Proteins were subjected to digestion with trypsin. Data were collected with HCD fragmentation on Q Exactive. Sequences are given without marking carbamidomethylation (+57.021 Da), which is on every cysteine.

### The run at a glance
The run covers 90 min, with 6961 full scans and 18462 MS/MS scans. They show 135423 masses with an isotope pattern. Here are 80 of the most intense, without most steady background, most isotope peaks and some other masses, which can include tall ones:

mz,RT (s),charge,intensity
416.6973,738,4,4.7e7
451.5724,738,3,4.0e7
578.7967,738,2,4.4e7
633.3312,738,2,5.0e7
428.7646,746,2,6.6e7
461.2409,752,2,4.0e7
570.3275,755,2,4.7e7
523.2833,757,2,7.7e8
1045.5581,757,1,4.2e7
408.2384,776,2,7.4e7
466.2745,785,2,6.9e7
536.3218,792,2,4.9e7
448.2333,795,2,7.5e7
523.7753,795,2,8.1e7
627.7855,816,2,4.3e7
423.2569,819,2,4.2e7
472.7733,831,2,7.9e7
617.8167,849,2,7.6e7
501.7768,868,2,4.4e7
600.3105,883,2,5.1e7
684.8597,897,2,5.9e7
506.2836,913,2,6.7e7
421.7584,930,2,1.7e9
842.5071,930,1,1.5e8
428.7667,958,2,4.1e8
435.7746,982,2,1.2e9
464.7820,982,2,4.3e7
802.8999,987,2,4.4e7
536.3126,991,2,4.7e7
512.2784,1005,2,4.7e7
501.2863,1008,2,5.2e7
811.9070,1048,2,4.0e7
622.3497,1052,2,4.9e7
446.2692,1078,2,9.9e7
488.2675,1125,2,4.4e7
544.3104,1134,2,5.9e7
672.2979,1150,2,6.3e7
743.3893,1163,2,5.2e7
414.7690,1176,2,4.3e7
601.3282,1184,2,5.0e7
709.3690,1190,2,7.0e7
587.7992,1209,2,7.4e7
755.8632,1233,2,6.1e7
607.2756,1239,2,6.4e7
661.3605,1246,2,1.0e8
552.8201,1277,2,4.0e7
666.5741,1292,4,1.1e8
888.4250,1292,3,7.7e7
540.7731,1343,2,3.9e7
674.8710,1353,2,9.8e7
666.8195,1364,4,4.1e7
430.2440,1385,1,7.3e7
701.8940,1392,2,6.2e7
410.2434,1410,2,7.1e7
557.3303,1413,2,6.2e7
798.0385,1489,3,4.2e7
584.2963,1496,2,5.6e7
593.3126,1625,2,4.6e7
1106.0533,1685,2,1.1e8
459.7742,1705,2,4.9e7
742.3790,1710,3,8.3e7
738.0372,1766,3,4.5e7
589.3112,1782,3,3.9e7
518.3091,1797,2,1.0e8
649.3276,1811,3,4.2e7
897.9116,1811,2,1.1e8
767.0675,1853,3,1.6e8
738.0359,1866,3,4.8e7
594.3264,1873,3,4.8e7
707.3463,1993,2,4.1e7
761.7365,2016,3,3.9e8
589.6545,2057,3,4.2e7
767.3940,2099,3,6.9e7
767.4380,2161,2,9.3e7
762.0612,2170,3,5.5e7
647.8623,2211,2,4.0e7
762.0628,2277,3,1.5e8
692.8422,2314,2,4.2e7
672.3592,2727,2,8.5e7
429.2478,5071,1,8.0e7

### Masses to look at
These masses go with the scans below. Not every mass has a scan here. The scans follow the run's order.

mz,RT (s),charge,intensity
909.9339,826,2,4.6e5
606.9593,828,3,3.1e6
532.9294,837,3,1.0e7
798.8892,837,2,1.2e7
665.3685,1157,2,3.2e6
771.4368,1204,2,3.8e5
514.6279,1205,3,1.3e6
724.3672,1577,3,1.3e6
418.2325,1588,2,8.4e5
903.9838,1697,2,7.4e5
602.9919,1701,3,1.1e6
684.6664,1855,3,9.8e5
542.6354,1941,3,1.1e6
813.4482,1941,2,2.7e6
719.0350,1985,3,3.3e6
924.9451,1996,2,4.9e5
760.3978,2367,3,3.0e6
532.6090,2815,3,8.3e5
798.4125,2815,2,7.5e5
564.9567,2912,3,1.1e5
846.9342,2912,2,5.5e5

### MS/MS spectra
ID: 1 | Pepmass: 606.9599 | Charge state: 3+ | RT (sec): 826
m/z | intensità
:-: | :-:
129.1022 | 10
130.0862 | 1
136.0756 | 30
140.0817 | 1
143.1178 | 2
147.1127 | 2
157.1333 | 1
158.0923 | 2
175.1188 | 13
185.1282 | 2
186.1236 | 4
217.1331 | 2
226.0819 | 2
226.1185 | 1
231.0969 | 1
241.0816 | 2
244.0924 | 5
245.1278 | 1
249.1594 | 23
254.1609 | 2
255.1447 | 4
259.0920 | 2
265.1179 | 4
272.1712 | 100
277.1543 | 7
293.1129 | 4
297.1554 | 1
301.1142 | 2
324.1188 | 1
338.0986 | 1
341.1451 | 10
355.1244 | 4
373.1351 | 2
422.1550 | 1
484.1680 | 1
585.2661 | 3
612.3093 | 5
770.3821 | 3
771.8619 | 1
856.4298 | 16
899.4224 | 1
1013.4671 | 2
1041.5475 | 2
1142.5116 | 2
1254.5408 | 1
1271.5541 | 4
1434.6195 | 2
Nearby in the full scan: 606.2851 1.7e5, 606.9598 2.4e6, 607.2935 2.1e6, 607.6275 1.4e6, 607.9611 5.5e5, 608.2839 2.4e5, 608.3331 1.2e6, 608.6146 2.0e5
Fragment matches: 175.1188 [y(1) +R]; 272.1712 [y(2) +P]; 612.3093 [y(5) +PQD]; 856.4298 [y(7) +PF]; 1041.5475 [y(9) +GK]; 771.8619 [y(13)^2+]; 277.1543 [b(2) +IY]; 158.0923 [y(1)-17]; 254.1609 [y(2)-18]; 255.1447 [y(2)-17]; 249.1594 [a(2)]; 186.1236 [GK internal]; 217.1331 [PF-28 internal]; 226.0819 [EN-18 internal]; 226.1185 [PQ internal]; 231.0969 [EE-28 internal]; 241.0816 [EE-18 internal]; 244.0924 [EN internal]; 245.1278 [PF internal]; 259.0920 [EE internal]; 265.1179 [YE-28 internal]; 293.1129 [YE internal]; 301.1142 [NEG internal]; 341.1451 [PQD internal]; 355.1244 [EEN-18 internal]; 373.1351 [EEN internal]; 422.1550 [YEE internal]; 585.2661 [PFPQD internal]; 136.0756 [imm. Y]
Best match: IYEENEGKPFPQDPR, probability 0.90

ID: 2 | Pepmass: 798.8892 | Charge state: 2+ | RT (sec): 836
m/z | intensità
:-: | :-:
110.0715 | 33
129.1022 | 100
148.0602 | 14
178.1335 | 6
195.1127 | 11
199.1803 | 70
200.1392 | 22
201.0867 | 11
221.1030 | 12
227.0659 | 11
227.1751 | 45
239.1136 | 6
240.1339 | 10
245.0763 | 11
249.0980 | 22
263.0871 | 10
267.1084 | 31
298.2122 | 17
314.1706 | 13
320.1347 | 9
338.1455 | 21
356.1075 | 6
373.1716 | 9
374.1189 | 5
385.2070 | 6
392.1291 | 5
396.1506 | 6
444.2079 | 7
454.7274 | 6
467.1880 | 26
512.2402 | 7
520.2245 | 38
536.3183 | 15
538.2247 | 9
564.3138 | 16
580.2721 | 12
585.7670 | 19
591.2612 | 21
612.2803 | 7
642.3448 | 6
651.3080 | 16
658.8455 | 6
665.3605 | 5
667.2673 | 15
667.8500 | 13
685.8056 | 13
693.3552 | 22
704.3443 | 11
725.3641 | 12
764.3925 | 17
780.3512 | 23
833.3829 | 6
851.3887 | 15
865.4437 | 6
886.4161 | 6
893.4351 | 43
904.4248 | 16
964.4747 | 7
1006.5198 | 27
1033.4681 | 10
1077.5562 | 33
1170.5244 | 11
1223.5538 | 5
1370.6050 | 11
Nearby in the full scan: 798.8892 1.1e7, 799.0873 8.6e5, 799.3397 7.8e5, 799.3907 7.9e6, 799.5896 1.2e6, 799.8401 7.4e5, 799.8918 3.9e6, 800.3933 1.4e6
Fragment matches: 148.0602 [y(1) +E]; 263.0871 [y(2) +D]; 392.1291 [y(3) +E]; 520.2245 [y(4) +K]; 591.2612 [y(5) +A]; 704.3443 [y(6) +L]; 833.3829 [y(7) +E]; 904.4248 [y(8) +A]; 1033.4681 [y(9) +E]; 1170.5244 [y(10) +H]; 585.7670 [y(10)^2+]; 1370.6050 [y(12) +AE]; 685.8056 [y(12)^2+]; 227.1751 [b(2) +LI]; 298.2122 [b(3) +A]; 564.3138 [b(5) +EH]; 693.3552 [b(6) +E]; 764.3925 [b(7) +A]; 893.4351 [b(8) +E]; 1006.5198 [b(9) +L]; 1077.5562 [b(10) +A]; 667.8500 [b(12)^2+ +KE]; 725.3641 [b(13)^2+ +D]; 245.0763 [y(2)-18]; 374.1189 [y(3)-18]; 886.4161 [y(8)-18]; 658.8455 [b(12)-18^2+]; 199.1803 [a(2)]; 536.3183 [a(5)]; 665.3605 [a(6)]; 865.4437 [a(8)]; 200.1392 [AK internal]; 201.0867 [AE internal]; 239.1136 [EH-28 internal]; 249.0980 [EH-18 internal]; 267.1084 [EH internal]; 314.1706 [IAE internal]; 320.1347 [AEH-18 internal]; 338.1455 [AEH internal]; 373.1716 [KED internal]; 385.2070 [AELA internal]; 396.1506 [EHE internal]; 444.2079 [AKED internal]; 467.1880 [AEHE internal]; 110.0715 [imm. H]
Best match: LIAEHEAELAKEDE, probability 0.99

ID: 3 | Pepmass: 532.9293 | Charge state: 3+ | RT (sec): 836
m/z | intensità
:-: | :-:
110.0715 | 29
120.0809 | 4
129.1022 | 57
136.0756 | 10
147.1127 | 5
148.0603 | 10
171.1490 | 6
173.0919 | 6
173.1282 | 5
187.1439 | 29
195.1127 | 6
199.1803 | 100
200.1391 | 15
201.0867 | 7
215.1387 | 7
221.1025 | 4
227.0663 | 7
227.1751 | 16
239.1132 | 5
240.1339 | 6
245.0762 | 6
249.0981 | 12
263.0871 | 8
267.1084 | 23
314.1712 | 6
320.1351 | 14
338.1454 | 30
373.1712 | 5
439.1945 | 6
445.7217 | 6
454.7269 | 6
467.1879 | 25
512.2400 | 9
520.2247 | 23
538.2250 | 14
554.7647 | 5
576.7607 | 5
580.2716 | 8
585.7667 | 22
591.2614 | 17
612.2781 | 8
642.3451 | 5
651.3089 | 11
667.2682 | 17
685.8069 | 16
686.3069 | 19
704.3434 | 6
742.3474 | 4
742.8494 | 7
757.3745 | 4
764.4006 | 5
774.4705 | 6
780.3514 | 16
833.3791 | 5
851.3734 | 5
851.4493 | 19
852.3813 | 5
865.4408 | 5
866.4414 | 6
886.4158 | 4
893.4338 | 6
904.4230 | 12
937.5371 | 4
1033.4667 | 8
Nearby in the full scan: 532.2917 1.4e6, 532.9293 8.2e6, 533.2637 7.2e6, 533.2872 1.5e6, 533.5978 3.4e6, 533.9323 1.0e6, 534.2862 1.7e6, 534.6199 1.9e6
The same neutral mass as scan 2, in a different charge state and at about the same time. Shared peaks include that scan's y(2), y(4), y(5), y(6), y(8), y(9), y(10)^2+ and y(12)^2+.
Fragment matches: 148.0603 [y(1) +E]; 263.0871 [y(2) +D]; 520.2247 [y(4) +KE]; 591.2614 [y(5) +A]; 704.3434 [y(6) +L]; 904.4230 [y(8) +AE]; 1033.4667 [y(9) +E]; 585.7667 [y(10)^2+ +H]; 685.8069 [y(12)^2+ +AE]; 742.3474 [y(13)^2+ +I]; 227.1751 [b(2) +LI]; 893.4338 [b(8)]; 245.0762 [y(2)-18]; 886.4158 [y(8)-18]; 576.7607 [y(10)-18^2+]; 199.1803 [a(2)]; 865.4408 [a(8)]; 314.1712 [IAE internal]; 320.1351 [AEH-18 internal]; 338.1454 [AEH internal]; 373.1712 [KED internal]; 467.1879 [AEHE internal]; 110.0715 [imm. H]; 686.3069 [y(12)^2+ isotope]; 742.8494 [y(13)^2+ isotope]; 866.4414 [a(8) isotope]
Best match: LIAEHEAELAKEDE, probability 0.99

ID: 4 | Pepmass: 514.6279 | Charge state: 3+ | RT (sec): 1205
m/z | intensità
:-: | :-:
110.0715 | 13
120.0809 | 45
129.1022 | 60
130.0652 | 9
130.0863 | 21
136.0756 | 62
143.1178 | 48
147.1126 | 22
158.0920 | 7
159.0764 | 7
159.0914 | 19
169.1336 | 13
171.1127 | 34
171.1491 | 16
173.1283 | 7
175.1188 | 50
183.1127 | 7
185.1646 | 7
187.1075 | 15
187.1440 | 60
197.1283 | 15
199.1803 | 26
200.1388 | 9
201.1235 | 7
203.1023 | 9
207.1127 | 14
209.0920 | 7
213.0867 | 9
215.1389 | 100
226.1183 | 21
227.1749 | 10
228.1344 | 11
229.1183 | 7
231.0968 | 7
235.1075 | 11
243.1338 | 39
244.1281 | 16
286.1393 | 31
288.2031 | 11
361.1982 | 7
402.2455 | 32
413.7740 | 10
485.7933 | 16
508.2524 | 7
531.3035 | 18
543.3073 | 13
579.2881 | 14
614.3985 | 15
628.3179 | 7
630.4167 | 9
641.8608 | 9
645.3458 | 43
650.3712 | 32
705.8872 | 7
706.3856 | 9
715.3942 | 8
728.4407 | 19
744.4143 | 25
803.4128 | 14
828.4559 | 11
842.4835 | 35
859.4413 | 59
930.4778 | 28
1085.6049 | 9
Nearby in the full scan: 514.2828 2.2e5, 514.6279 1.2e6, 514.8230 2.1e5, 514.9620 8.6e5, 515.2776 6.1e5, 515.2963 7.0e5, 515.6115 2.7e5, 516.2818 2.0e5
Fragment matches: 175.1188 [y(1) +R]; 288.2031 [y(2) +I]; 402.2455 [y(3) +N]; 614.3985 [y(5) +VL]; 728.4407 [y(6) +N]; 842.4835 [y(7) +N]; 485.7933 [y(8)^2+ +K]; 1085.6049 [y(9) +D]; 543.3073 [y(9)^2+]; 650.3712 [y(11)^2+ +TL]; 243.1338 [b(2) +LE]; 158.0920 [y(1)-17]; 641.8608 [y(11)-17^2+]; 705.8872 [y(12)-18^2+]; 706.3856 [y(12)-17^2+]; 215.1389 [a(2)]
Best match: LETLDKNNVLNIR, probability 0.99

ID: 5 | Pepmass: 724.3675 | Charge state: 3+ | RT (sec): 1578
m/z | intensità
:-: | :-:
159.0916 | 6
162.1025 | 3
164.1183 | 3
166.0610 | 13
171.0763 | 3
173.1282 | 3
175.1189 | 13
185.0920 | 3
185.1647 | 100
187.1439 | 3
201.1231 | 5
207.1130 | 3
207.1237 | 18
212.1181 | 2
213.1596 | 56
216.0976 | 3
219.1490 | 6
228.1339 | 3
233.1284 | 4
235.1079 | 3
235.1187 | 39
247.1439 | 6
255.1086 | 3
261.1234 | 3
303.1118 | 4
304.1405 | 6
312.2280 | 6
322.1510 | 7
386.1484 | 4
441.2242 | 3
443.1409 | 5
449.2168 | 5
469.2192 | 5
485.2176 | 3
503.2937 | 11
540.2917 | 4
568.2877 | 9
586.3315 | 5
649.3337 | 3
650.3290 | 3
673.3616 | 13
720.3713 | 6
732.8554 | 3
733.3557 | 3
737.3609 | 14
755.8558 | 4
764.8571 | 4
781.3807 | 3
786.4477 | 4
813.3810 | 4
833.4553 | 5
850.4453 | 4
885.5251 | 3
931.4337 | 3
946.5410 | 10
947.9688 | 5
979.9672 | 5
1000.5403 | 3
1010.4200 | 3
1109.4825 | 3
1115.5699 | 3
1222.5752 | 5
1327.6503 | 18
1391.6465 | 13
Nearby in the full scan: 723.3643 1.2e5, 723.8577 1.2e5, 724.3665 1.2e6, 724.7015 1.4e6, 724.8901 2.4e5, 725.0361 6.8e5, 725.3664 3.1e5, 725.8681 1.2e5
Fragment matches: 175.1189 [y(1) +R]; 503.2937 [y(5)]; 650.3290 [y(6) +M[Oxidation]]; 737.3609 [y(7) +S]; 850.4453 [y(8) +I]; 1391.6465 [y(13)]; 764.8571 [y(14)^2+ +H]; 813.3810 [y(15)^2+ +P]; 979.9672 [y(18)^2+ +VFS]; 213.1596 [b(2) +VI]; 312.2280 [b(3) +V]; 1222.5752 [b(11)]; 586.3315 [y(6)-64]; 673.3616 [y(7)-64]; 786.4477 [y(8)-64]; 1000.5403 [y(10)-64]; 1115.5699 [y(11)-64]; 1327.6503 [y(13)-64]; 732.8554 [y(14)-64^2+]; 755.8558 [y(14)-18^2+]; 781.3807 [y(15)-64^2+]; 947.9688 [y(18)-64^2+]; 185.1647 [a(2)]; 173.1282 [IS-28 internal]; 185.0920 [SP internal]; 201.1231 [IS internal]; 207.1130 [FS-28 internal]; 207.1237 [PH-28 internal]; 216.0976 [GGT internal]; 219.1490 [VF-28 internal]; 235.1079 [FS internal]; 235.1187 [PH internal]; 247.1439 [VF internal]; 304.1405 [SPH-18 internal]; 322.1510 [SPH internal]; 443.1409 [PDDD internal]; 469.2192 [FSPH internal]; 733.3557 [y(14)-64^2+ isotope]
Best match: VIVFSPHPDDDVISM[Oxidation]GGTIR, probability 0.99

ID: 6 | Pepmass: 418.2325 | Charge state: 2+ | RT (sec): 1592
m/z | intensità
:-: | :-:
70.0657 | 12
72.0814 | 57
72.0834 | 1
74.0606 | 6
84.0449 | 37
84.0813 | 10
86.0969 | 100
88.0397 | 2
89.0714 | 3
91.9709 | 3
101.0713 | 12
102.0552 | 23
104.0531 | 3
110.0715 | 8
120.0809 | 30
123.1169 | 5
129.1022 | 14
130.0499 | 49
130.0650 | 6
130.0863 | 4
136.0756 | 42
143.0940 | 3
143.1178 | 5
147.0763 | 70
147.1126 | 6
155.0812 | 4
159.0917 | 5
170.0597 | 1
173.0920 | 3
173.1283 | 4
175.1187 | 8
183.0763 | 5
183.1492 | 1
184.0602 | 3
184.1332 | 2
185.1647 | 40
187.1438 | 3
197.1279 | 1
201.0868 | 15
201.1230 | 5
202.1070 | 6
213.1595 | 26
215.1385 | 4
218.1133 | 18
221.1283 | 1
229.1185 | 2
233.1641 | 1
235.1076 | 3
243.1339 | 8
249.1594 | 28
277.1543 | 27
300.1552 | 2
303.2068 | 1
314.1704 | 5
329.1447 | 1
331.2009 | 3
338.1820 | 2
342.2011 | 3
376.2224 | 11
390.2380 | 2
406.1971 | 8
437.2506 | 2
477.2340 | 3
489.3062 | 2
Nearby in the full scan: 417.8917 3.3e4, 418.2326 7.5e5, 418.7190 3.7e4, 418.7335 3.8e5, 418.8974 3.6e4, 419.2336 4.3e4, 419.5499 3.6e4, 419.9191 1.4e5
Fragment matches: 147.0763 [y(1) +Q]; 218.1133 [y(2) +A]; 213.1595 [b(2) +VL]; 376.2224 [b(3) +Y]; 489.3062 [b(4) +L]; 130.0499 [y(1)-17]; 201.0868 [y(2)-17]; 329.1447 [y(3)-18]; 185.1647 [a(2)]; 215.1385 [LE-28 internal]; 243.1339 [LE internal]; 249.1594 [LY-28 internal]; 277.1543 [LY internal]; 314.1704 [LEA internal]; 390.2380 [LYL internal]; 406.1971 [YLE internal]; 477.2340 [YLEA internal]; 72.0814 [imm. V]; 84.0449 [imm. E-18]; 86.0969 [imm. L/I]; 101.0713 [imm. Q]; 102.0552 [imm. E]; 136.0756 [imm. Y]
Best match: VLYLEAQ, probability 0.30

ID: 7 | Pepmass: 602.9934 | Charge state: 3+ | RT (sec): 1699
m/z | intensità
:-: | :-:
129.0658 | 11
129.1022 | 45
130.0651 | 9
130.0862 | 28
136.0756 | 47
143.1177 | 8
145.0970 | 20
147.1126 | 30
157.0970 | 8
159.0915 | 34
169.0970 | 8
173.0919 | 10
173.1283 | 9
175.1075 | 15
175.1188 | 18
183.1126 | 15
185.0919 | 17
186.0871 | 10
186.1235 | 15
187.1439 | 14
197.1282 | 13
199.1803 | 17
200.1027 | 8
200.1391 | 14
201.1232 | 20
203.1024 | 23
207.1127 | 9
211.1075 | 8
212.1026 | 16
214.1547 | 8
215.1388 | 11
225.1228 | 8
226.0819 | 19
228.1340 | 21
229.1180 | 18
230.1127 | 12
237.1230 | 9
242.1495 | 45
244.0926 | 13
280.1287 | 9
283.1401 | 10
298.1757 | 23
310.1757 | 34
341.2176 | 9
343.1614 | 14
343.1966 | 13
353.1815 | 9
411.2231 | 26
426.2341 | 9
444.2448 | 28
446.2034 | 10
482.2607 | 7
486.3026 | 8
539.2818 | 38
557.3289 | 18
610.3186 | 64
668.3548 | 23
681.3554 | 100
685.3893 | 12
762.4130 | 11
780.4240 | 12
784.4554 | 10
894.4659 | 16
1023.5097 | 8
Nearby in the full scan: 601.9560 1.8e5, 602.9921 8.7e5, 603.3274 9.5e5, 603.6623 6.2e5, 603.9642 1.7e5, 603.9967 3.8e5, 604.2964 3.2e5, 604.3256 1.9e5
Fragment matches: 147.1126 [y(1) +K]; 310.1757 [y(2) +Y]; 411.2231 [y(3) +T]; 482.2607 [y(4) +A]; 539.2818 [y(5) +G]; 610.3186 [y(6) +A]; 681.3554 [y(7) +A]; 780.4240 [y(8) +V]; 894.4659 [y(9) +N]; 1023.5097 [y(10) +E]; 203.1024 [b(2) +TT]; 444.2448 [b(4) +LQ]; 557.3289 [b(5) +I]; 685.3893 [b(6) +Q]; 784.4554 [b(7) +V]; 129.1022 [y(1)-18]; 130.0862 [y(1)-17]; 762.4130 [y(8)-18]; 185.0919 [b(2)-18]; 298.1757 [b(3)-18]; 426.2341 [b(4)-18]; 668.3548 [b(6)-17]; 175.1075 [a(2)]; 129.0658 [AG internal]; 145.0970 [AT-28 internal]; 173.0919 [AT internal]; 187.1439 [TL-28 internal]; 197.1282 [TL-18 internal]; 200.1027 [AAG internal]; 200.1391 [QV-28 internal]; 201.1232 [VE-28 internal]; 211.1075 [VE-18 internal]; 212.1026 [GAT-18 internal]; 214.1547 [LQ-28 internal]; 215.1388 [TL internal]; 226.0819 [EN-18 internal]; 228.1340 [QV internal]; 229.1180 [VE internal]; 230.1127 [GAT internal]; 242.1495 [LQ internal]; 244.0926 [EN internal]; 341.2176 [IQV internal]; 343.1614 [VEN internal]; 343.1966 [TLQ internal]; 136.0756 [imm. Y]
Best match: TTLQIQVENVAAGATYK, probability 0.99

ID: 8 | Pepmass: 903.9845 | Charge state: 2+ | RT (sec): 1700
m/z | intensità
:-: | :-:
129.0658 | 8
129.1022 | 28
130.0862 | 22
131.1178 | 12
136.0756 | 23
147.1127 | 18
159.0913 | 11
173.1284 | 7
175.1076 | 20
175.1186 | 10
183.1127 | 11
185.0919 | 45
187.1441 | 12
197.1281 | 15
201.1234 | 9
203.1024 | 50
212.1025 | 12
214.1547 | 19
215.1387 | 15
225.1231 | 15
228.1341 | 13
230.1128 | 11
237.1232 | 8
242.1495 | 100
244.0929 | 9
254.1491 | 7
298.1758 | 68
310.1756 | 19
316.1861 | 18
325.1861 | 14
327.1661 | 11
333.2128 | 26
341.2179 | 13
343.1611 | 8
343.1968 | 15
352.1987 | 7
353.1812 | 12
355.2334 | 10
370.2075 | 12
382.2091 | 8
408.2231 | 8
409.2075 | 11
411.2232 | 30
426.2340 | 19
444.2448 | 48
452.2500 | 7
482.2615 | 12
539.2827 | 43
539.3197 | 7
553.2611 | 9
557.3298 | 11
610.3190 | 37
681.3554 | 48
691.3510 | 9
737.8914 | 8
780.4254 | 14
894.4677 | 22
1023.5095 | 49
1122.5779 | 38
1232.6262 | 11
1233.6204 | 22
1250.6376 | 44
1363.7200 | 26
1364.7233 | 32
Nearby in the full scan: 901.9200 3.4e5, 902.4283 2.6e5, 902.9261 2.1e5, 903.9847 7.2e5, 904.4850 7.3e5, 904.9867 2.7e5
The same neutral mass as scan 7, at another charge and at about the same time. Recurring here: that scan's y(3), y(4), y(5), y(6), y(7), y(8), y(9) and y(10).
Fragment matches: 147.1127 [y(1) +K]; 310.1756 [y(2) +Y]; 411.2232 [y(3) +T]; 482.2615 [y(4) +A]; 539.2827 [y(5) +G]; 610.3190 [y(6) +A]; 681.3554 [y(7) +A]; 780.4254 [y(8) +V]; 894.4677 [y(9) +N]; 1023.5095 [y(10) +E]; 1122.5779 [y(11) +V]; 1250.6376 [y(12) +Q]; 1363.7200 [y(13) +I]; 203.1024 [b(2) +TT]; 316.1861 [b(3) +L]; 444.2448 [b(4) +Q]; 557.3298 [b(5) +I]; 129.1022 [y(1)-18]; 130.0862 [y(1)-17]; 1232.6262 [y(12)-18]; 1233.6204 [y(12)-17]; 185.0919 [b(2)-18]; 298.1758 [b(3)-18]; 426.2340 [b(4)-18]; 539.3197 [b(5)-18]; 175.1076 [a(2)]; 129.0658 [AG internal]; 187.1441 [TL-28 internal]; 197.1281 [TL-18 internal]; 212.1025 [GAT-18 internal]; 214.1547 [LQ-28 internal]; 215.1387 [TL internal]; 228.1341 [QV internal]; 230.1128 [GAT internal]; 242.1495 [LQ internal]; 244.0929 [EN internal]; 325.1861 [TLQ-18 internal]; 341.2179 [IQV internal]; 343.1611 [VEN internal]; 343.1968 [TLQ internal]; 355.2334 [LQI internal]; 370.2075 [QIQ internal]; 136.0756 [imm. Y]; 1364.7233 [y(13) isotope]
Best match: TTLQIQVENVAAGATYK, probability 0.99

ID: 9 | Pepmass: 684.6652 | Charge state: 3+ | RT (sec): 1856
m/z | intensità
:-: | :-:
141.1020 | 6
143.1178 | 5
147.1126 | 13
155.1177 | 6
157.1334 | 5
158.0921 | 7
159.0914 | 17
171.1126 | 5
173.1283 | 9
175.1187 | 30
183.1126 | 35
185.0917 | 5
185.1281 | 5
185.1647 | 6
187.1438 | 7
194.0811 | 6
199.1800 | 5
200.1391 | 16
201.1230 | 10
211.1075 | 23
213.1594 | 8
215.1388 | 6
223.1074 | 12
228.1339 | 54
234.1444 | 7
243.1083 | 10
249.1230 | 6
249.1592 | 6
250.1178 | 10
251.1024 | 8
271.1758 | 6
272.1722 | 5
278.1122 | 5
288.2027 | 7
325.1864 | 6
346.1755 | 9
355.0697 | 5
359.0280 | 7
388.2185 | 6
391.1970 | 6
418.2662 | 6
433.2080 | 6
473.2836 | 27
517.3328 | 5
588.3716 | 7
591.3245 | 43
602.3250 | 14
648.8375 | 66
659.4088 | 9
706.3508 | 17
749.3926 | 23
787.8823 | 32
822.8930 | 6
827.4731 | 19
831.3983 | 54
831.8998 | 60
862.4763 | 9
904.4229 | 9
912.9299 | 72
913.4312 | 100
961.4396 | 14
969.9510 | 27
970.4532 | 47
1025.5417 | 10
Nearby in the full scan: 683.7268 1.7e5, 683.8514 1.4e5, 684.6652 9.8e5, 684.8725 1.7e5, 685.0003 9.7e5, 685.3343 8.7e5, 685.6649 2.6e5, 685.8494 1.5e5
Fragment matches: 175.1187 [y(1) +R]; 288.2027 [y(2) +L]; 473.2836 [y(4) +AN]; 602.3250 [y(5) +E]; 749.3926 [y(6) +F]; 862.4763 [y(7) +L]; 1025.5417 [y(8) +Y]; 591.3245 [y(9)^2+ +R]; 648.8375 [y(10)^2+ +D]; 706.3508 [y(11)^2+ +D]; 787.8823 [y(12)^2+ +Y]; 831.3983 [y(13)^2+ +S]; 912.9299 [y(14)^2+ +Y]; 969.9510 [y(15)^2+ +N]; 228.1339 [b(2) +LN]; 391.1970 [b(3) +Y]; 158.0921 [y(1)-17]; 271.1758 [y(2)-17]; 822.8930 [y(13)-17^2+]; 904.4229 [y(14)-17^2+]; 961.4396 [y(15)-17^2+]; 211.1075 [b(2)-17]; 200.1391 [a(2)]; 223.1074 [YS-28 internal]; 250.1178 [NY-28 internal]; 251.1024 [YS internal]; 278.1122 [NY internal]; 831.8998 [y(13)^2+ isotope]; 913.4312 [y(14)^2+ isotope]; 970.4532 [y(15)^2+ isotope]
Best match: LNYSYDDRYLFEANLR, probability 0.99

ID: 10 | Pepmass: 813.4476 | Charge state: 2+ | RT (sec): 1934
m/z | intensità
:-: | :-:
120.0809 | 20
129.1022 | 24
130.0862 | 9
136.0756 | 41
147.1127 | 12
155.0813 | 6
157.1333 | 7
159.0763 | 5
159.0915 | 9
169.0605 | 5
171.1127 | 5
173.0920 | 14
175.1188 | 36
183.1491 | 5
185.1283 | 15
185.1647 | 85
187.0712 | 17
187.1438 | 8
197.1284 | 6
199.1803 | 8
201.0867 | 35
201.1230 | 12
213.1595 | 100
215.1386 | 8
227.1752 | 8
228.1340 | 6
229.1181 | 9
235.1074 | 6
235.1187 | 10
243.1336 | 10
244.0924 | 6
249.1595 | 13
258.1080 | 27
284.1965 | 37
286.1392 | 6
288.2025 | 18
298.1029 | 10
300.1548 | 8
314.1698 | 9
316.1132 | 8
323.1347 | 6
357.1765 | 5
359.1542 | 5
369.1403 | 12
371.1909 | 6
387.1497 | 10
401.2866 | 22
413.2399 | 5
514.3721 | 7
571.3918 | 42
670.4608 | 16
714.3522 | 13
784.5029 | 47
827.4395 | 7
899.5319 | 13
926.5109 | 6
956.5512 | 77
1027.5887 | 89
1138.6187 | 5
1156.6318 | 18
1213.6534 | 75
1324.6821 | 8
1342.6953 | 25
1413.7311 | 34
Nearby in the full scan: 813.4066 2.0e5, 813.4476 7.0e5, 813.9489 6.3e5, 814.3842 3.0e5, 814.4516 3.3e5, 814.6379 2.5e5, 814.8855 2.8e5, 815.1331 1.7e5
Fragment matches: 175.1188 [y(1) +R]; 288.2025 [y(2) +L]; 401.2866 [y(3) +L]; 514.3721 [y(4) +L]; 571.3918 [y(5) +G]; 670.4608 [y(6) +V]; 784.5029 [y(7) +N]; 899.5319 [y(8) +D]; 956.5512 [y(9) +G]; 1027.5887 [y(10) +A]; 1156.6318 [y(11) +E]; 1213.6534 [y(12) +G]; 1342.6953 [y(13) +E]; 1413.7311 [y(14) +A]; 213.1595 [b(2) +VL]; 284.1965 [b(3) +A]; 413.2399 [b(4) +E]; 1138.6187 [y(11)-18]; 1324.6821 [y(13)-18]; 185.1647 [a(2)]; 157.1333 [LA-28 internal]; 159.0763 [EG-28 internal]; 169.0605 [EG-18 internal]; 171.1127 [GL internal]; 173.0920 [AE-28 internal]; 185.1283 [LA internal]; 187.0712 [EG internal]; 199.1803 [LL-28 internal]; 201.0867 [AE internal]; 227.1752 [LL internal]; 244.0924 [AGD internal]; 258.1080 [AEG internal]; 298.1029 [EGE-18 internal]; 314.1698 [LAE internal]; 316.1132 [EGE internal]; 371.1909 [LAEG internal]; 387.1497 [AEGE internal]
Best match: VLAEGEAGDNVGLLLR, probability 0.99

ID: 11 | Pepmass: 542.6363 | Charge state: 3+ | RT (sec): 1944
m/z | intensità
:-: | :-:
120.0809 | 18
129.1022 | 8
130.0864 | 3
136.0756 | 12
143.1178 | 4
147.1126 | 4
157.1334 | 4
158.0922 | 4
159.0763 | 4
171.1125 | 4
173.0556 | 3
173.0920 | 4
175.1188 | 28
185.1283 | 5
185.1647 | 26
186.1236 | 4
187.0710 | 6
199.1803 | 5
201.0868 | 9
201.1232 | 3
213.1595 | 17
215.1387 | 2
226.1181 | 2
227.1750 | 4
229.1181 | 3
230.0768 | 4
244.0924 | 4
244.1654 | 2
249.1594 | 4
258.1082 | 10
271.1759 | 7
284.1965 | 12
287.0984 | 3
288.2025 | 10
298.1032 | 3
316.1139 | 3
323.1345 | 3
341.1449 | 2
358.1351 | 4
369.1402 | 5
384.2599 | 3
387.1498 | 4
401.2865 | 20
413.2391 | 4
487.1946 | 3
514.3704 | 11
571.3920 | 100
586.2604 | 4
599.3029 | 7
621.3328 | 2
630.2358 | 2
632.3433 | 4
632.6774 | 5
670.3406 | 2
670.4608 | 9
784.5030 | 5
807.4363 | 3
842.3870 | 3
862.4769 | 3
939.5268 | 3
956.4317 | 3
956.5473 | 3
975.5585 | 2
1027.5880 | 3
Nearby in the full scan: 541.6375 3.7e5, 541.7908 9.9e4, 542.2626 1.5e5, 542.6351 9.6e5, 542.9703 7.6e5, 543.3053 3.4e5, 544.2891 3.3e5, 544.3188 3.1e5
The same neutral mass as scan 10, in a different charge state and at about the same time. Recurring here: that scan's y(2), y(3), y(4), y(5), y(6), y(7), y(9) and y(10).
Fragment matches: 175.1188 [y(1) +R]; 288.2025 [y(2) +L]; 401.2865 [y(3) +L]; 514.3704 [y(4) +L]; 571.3920 [y(5) +G]; 670.4608 [y(6) +V]; 784.5030 [y(7) +N]; 956.5473 [y(9) +GD]; 1027.5880 [y(10) +A]; 213.1595 [b(2) +VL]; 284.1965 [b(3) +A]; 413.2391 [b(4) +E]; 599.3029 [b(6) +GE]; 670.3406 [b(7) +A]; 842.3870 [b(9) +GD]; 956.4317 [b(10) +N]; 158.0922 [y(1)-17]; 271.1759 [y(2)-17]; 384.2599 [y(3)-17]; 939.5268 [y(9)-17]; 185.1647 [a(2)]; 143.1178 [GL-28 internal]; 157.1334 [LA-28 internal]; 159.0763 [EG-28 internal]; 171.1125 [GL internal]; 173.0556 [GD internal]; 173.0920 [AE-28 internal]; 185.1283 [LA internal]; 187.0710 [EG internal]; 199.1803 [LL-28 internal]; 201.0868 [AE internal]; 227.1750 [LL internal]; 230.0768 [DN internal]; 244.0924 [AGD internal]; 258.1082 [AEG internal]; 287.0984 [GDN internal]; 298.1032 [EGE-18 internal]; 316.1139 [EGE internal]; 358.1351 [AGDN internal]; 387.1498 [AEGE internal]
Best match: VLAEGEAGDNVGLLLR, probability 0.99

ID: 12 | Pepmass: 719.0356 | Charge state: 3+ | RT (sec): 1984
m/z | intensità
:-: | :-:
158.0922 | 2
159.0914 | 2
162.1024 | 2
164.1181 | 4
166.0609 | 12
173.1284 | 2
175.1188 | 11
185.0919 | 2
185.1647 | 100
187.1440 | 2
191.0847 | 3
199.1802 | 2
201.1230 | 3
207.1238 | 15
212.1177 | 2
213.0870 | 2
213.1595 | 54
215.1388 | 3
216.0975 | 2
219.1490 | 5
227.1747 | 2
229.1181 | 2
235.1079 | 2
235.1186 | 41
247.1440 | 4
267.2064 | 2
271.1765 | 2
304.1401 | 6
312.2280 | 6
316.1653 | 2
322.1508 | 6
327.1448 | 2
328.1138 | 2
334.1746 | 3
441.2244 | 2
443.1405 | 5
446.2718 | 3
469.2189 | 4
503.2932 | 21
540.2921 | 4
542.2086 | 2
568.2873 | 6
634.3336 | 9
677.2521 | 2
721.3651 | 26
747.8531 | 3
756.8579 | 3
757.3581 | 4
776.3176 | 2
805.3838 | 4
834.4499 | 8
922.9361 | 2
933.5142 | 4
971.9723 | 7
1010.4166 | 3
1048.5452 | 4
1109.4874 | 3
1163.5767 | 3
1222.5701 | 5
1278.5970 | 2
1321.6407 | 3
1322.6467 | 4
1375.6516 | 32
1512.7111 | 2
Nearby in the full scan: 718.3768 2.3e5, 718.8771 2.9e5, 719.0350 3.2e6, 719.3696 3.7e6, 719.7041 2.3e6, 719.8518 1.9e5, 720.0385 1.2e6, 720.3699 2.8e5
Relative to scan 5, this peptide measures about 16.00 Da lighter. Recurring here: that scan's b(2), b(3), b(11), y(1) and y(5). Moved by the same mass, divided by the ion's charge: that scan's y(6) to 634.3336, y(7) to 721.3651, y(8) to 834.4499, y(13) to 1375.6516, y(14)^2+ to 756.8579.
Fragment matches: 175.1188 [y(1) +R]; 446.2718 [y(4) +GTI]; 503.2932 [y(5) +G]; 634.3336 [y(6) +M]; 721.3651 [y(7) +S]; 834.4499 [y(8) +I]; 933.5142 [y(9) +V]; 1048.5452 [y(10) +D]; 1163.5767 [y(11) +D]; 1278.5970 [y(12) +D]; 1375.6516 [y(13) +P]; 1512.7111 [y(14) +H]; 756.8579 [y(14)^2+]; 805.3838 [y(15)^2+ +P]; 971.9723 [y(18)^2+ +VFS]; 213.1595 [b(2) +VI]; 312.2280 [b(3) +V]; 1222.5701 [b(11)]; 1321.6407 [b(12) +V]; 158.0922 [y(1)-17]; 271.1765 [y(2)-17]; 747.8531 [y(14)-18^2+]; 185.1647 [a(2)]; 173.1284 [IS-28 internal]; 185.0919 [SP internal]; 187.1440 [TI-28 internal]; 201.1230 [IS internal]; 207.1238 [PH-28 internal]; 213.0870 [PD internal]; 215.1388 [TI internal]; 216.0975 [GGT internal]; 219.1490 [VF-28 internal]; 235.1079 [FS internal]; 235.1186 [PH internal]; 247.1440 [VF internal]; 304.1401 [SPH-18 internal]; 316.1653 [VFS-18 internal]; 322.1508 [SPH internal]; 328.1138 [PDD internal]; 334.1746 [VFS internal]; 443.1405 [PDDD internal]; 469.2189 [FSPH internal]; 542.2086 [PDDDV internal]; 677.2521 [PHPDDD internal]; 757.3581 [y(14)^2+ isotope]; 1322.6467 [b(12) isotope]
Best match: VIVFSPHPDDDVISMGGTIR, probability 0.99

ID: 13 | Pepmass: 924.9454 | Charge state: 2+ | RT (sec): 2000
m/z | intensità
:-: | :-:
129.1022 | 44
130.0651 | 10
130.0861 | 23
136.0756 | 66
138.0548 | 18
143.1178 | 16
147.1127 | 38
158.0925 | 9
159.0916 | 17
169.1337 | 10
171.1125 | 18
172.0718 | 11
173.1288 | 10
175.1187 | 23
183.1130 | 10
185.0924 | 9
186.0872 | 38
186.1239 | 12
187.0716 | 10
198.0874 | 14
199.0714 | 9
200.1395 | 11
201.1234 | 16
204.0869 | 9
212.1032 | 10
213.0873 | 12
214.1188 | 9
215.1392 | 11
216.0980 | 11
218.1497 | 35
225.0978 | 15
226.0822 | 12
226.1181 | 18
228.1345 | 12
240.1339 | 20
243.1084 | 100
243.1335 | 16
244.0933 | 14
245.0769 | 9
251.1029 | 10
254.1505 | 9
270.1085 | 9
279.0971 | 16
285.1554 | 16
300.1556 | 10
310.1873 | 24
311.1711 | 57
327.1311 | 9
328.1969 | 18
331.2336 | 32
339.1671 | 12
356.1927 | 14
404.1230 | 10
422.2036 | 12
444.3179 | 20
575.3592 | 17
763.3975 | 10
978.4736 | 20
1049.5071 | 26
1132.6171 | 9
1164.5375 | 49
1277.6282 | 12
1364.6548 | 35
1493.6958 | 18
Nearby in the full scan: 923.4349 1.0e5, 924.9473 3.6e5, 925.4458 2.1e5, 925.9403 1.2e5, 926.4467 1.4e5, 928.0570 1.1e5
Fragment matches: 147.1127 [y(1) +K]; 218.1497 [y(2) +A]; 331.2336 [y(3) +L]; 444.3179 [y(4) +L]; 575.3592 [y(5) +M]; 978.4736 [y(8) +CNE]; 1049.5071 [y(9) +A]; 1164.5375 [y(10) +D]; 1277.6282 [y(11) +L]; 1364.6548 [y(12) +S]; 1493.6958 [y(13) +E]; 186.0872 [b(2) +AN]; 243.1084 [b(3) +G]; 356.1927 [b(4) +L]; 129.1022 [y(1)-18]; 130.0861 [y(1)-17]; 200.1395 [y(2)-18]; 201.1234 [y(2)-17]; 225.0978 [b(3)-18]; 226.0822 [b(3)-17]; 339.1671 [b(4)-17]; 158.0925 [a(2)]; 328.1969 [a(4)]; 143.1178 [GL-28 internal]; 171.1125 [GL internal]; 172.0718 [NG internal]; 187.0716 [DA internal]; 215.1392 [LE-28 internal]; 216.0980 [NE-28 internal]; 243.1335 [LE internal]; 244.0933 [NE internal]; 285.1554 [NGL internal]; 300.1556 [GLE internal]; 404.1230 [CNE internal]
Best match: ANGLESLDACNEMLLAK, probability 0.99

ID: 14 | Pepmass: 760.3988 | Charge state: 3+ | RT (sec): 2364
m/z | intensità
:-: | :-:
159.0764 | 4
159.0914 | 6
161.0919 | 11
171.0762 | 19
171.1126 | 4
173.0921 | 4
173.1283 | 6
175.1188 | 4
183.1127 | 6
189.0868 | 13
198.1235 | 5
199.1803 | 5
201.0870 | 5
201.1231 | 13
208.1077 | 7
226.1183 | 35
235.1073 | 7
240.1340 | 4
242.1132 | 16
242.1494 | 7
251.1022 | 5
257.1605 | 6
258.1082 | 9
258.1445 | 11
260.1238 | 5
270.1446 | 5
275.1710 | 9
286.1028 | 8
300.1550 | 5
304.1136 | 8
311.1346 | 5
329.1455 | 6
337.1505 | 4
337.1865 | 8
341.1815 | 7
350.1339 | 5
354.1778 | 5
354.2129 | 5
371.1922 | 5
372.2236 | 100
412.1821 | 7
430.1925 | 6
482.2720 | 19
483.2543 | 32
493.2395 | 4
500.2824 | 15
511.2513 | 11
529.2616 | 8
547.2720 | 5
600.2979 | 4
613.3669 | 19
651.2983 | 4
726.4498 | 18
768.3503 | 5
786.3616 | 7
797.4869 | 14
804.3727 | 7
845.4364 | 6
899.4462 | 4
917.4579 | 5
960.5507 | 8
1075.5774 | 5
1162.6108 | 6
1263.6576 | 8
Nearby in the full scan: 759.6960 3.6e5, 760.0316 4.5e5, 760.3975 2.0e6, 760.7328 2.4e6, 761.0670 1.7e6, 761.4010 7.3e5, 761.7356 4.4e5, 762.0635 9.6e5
Fragment matches: 275.1710 [y(2) +QK]; 372.2236 [y(3) +P]; 500.2824 [y(4) +Q]; 613.3669 [y(5) +I]; 726.4498 [y(6) +L]; 797.4869 [y(7) +A]; 960.5507 [y(8) +Y]; 1075.5774 [y(9) +D]; 1162.6108 [y(10) +S]; 1263.6576 [y(11) +T]; 189.0868 [b(2) +TS]; 260.1238 [b(3) +A]; 547.2720 [b(6) +STV]; 917.4579 [b(10)]; 257.1605 [y(2)-18]; 258.1445 [y(2)-17]; 354.2129 [y(3)-18]; 482.2720 [y(4)-18]; 483.2543 [y(4)-17]; 171.0762 [b(2)-18]; 242.1132 [b(3)-18]; 329.1455 [b(4)-18]; 430.1925 [b(5)-18]; 529.2616 [b(6)-18]; 600.2979 [b(7)-18]; 899.4462 [b(10)-18]; 161.0919 [a(2)]; 159.0764 [SA internal]; 171.1126 [VA internal]; 173.0921 [E[Methyl]G-28 internal]; 173.1283 [TV-28 internal]; 183.1127 [TV-18 internal]; 198.1235 [QP-28 internal]; 201.0870 [E[Methyl]G internal]; 201.1231 [TV internal]; 226.1183 [QP internal]; 235.1073 [YA internal]; 242.1494 [IQ internal]; 286.1028 [TSD-18 internal]; 300.1550 [E[Methyl]GV internal]; 304.1136 [TSD internal]; 350.1339 [DYA internal]; 354.1778 [QPQ internal]; 371.1922 [VAE[Methyl]G internal]
Best match: TSASTVAE[Methyl]GVVTSDYALIQPQK, probability 0.35

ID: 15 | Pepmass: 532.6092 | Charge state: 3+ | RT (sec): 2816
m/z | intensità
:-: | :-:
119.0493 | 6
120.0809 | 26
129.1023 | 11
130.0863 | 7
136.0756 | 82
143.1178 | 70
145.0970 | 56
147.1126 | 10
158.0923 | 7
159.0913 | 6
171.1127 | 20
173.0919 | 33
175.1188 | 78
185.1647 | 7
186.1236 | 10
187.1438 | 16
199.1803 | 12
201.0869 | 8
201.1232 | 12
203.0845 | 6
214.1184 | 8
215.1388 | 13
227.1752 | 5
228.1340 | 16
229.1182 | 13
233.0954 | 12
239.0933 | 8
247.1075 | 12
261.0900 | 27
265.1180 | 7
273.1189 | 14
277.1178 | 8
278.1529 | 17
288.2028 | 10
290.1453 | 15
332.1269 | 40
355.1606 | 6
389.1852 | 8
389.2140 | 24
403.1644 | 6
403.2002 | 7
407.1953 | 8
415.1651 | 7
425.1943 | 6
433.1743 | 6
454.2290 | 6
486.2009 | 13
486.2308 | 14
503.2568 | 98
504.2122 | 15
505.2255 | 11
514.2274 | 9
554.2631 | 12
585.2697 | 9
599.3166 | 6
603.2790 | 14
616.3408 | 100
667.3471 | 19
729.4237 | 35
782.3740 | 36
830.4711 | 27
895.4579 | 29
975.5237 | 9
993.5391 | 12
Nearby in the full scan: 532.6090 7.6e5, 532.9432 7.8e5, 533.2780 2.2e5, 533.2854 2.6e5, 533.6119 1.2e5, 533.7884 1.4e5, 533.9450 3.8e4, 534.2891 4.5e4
Fragment matches: 175.1188 [y(1) +R]; 290.1453 [y(2) +D]; 389.2140 [y(3) +V]; 503.2568 [y(4) +N]; 616.3408 [y(5) +L]; 729.4237 [y(6) +L]; 830.4711 [y(7) +T]; 993.5391 [y(8) +Y]; 173.0919 [b(2) +TA]; 433.1743 [b(4) +ME]; 504.2122 [b(5) +A]; 603.2790 [b(6) +V]; 158.0923 [y(1)-17]; 273.1189 [y(2)-17]; 486.2308 [y(4)-17]; 599.3166 [y(5)-17]; 975.5237 [y(8)-18]; 415.1651 [b(4)-18]; 486.2009 [b(5)-18]; 585.2697 [b(6)-18]; 145.0970 [a(2)]; 186.1236 [NV-28 internal]; 187.1438 [TL-28 internal]; 199.1803 [LL-28 internal]; 201.0869 [EA internal]; 203.0845 [AM internal]; 214.1184 [NV internal]; 215.1388 [TL internal]; 227.1752 [LL internal]; 228.1340 [LN internal]; 233.0954 [ME-28 internal]; 247.1075 [YT-18 internal]; 261.0900 [ME internal]; 265.1180 [YT internal]; 332.1269 [AME internal]; 403.1644 [AMEA internal]; 136.0756 [imm. Y]
Best match: TAMEAVYTLLNVDR, probability 0.99
Apparently also in the isolation window: GIIDLFEMK, charge 2, m/z 533.29; its peaks: 147.1126 [y(1)]; 171.1127 [b(2)]; 278.1529 [y(2)]; 407.1953 [y(3)]; 554.2631 [y(4)]; 667.3471 [y(5)]; 782.3740 [y(6)]; 895.4579 [y(7)]

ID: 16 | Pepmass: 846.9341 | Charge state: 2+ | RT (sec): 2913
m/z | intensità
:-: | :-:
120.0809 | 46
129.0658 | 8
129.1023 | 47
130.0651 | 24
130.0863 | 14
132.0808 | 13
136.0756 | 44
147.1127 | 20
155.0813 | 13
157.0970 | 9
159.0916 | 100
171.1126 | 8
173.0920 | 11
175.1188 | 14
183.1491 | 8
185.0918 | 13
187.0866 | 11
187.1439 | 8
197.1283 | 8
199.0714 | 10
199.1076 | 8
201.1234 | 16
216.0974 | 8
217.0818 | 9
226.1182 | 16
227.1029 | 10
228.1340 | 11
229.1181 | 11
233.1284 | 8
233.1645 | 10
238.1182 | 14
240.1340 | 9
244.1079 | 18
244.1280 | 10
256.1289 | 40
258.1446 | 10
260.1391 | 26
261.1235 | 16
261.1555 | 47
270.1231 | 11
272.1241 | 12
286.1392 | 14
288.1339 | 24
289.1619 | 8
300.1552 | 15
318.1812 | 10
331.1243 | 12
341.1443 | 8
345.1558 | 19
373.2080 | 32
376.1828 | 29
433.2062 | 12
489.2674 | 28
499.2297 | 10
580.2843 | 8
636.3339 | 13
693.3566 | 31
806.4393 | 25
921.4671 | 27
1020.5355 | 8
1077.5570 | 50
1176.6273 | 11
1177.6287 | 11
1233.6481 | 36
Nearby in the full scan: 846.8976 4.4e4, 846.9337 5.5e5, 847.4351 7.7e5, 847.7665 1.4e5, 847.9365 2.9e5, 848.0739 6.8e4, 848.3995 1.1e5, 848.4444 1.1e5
Fragment matches: 147.1127 [y(1) +K]; 261.1555 [y(2) +N]; 376.1828 [y(3) +D]; 489.2674 [y(4) +L]; 636.3339 [y(5) +F]; 693.3566 [y(6) +G]; 806.4393 [y(7) +L]; 921.4671 [y(8) +D]; 1020.5355 [y(9) +V]; 1077.5570 [y(10) +G]; 1176.6273 [y(11) +V]; 1233.6481 [y(12) +G]; 173.0920 [b(2) +AT]; 129.1023 [y(1)-18]; 130.0863 [y(1)-17]; 244.1280 [y(2)-17]; 155.0813 [b(2)-18]; 256.1289 [b(3)-18]; 499.2297 [b(5)-18]; 157.0970 [GV internal]; 171.1126 [LG internal]; 201.1234 [DL-28 internal]; 229.1181 [DL internal]; 244.1079 [WG internal]; 260.1391 [TW-28 internal]; 270.1231 [TW-18 internal]; 272.1241 [GVD internal]; 286.1392 [DLG internal]; 288.1339 [TW internal]; 318.1812 [LGF internal]; 345.1558 [TWG internal]; 433.2062 [DLGF internal]; 120.0809 [imm. F]; 159.0916 [imm. W]; 1177.6287 [y(11) isotope]
Best match: ATTWGVGVDLGFLDNK, probability 0.99

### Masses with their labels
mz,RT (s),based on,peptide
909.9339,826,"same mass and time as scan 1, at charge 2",IYEENEGKPFPQDPR
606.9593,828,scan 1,IYEENEGKPFPQDPR
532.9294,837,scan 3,LIAEHEAELAKEDE
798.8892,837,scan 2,LIAEHEAELAKEDE
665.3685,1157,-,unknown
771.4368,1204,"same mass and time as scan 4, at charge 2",LETLDKNNVLNIR
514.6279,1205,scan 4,LETLDKNNVLNIR
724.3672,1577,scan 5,VIVFSPHPDDDVISM[Oxidation]GGTIR
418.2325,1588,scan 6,VLYLEAQ (only a guess)
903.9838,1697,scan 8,TTLQIQVENVAAGATYK
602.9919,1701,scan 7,TTLQIQVENVAAGATYK
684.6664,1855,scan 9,LNYSYDDRYLFEANLR
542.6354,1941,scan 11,VLAEGEAGDNVGLLLR
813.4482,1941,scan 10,VLAEGEAGDNVGLLLR
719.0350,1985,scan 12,VIVFSPHPDDDVISMGGTIR
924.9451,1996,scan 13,ANGLESLDACNEMLLAK
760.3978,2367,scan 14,TSASTVAE[Methyl]GVVTSDYALIQPQK (only a guess)
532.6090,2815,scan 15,TAMEAVYTLLNVDR
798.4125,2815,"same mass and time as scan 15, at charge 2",TAMEAVYTLLNVDR
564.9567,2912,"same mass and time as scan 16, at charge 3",ATTWGVGVDLGFLDNK
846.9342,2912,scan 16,ATTWGVGVDLGFLDNK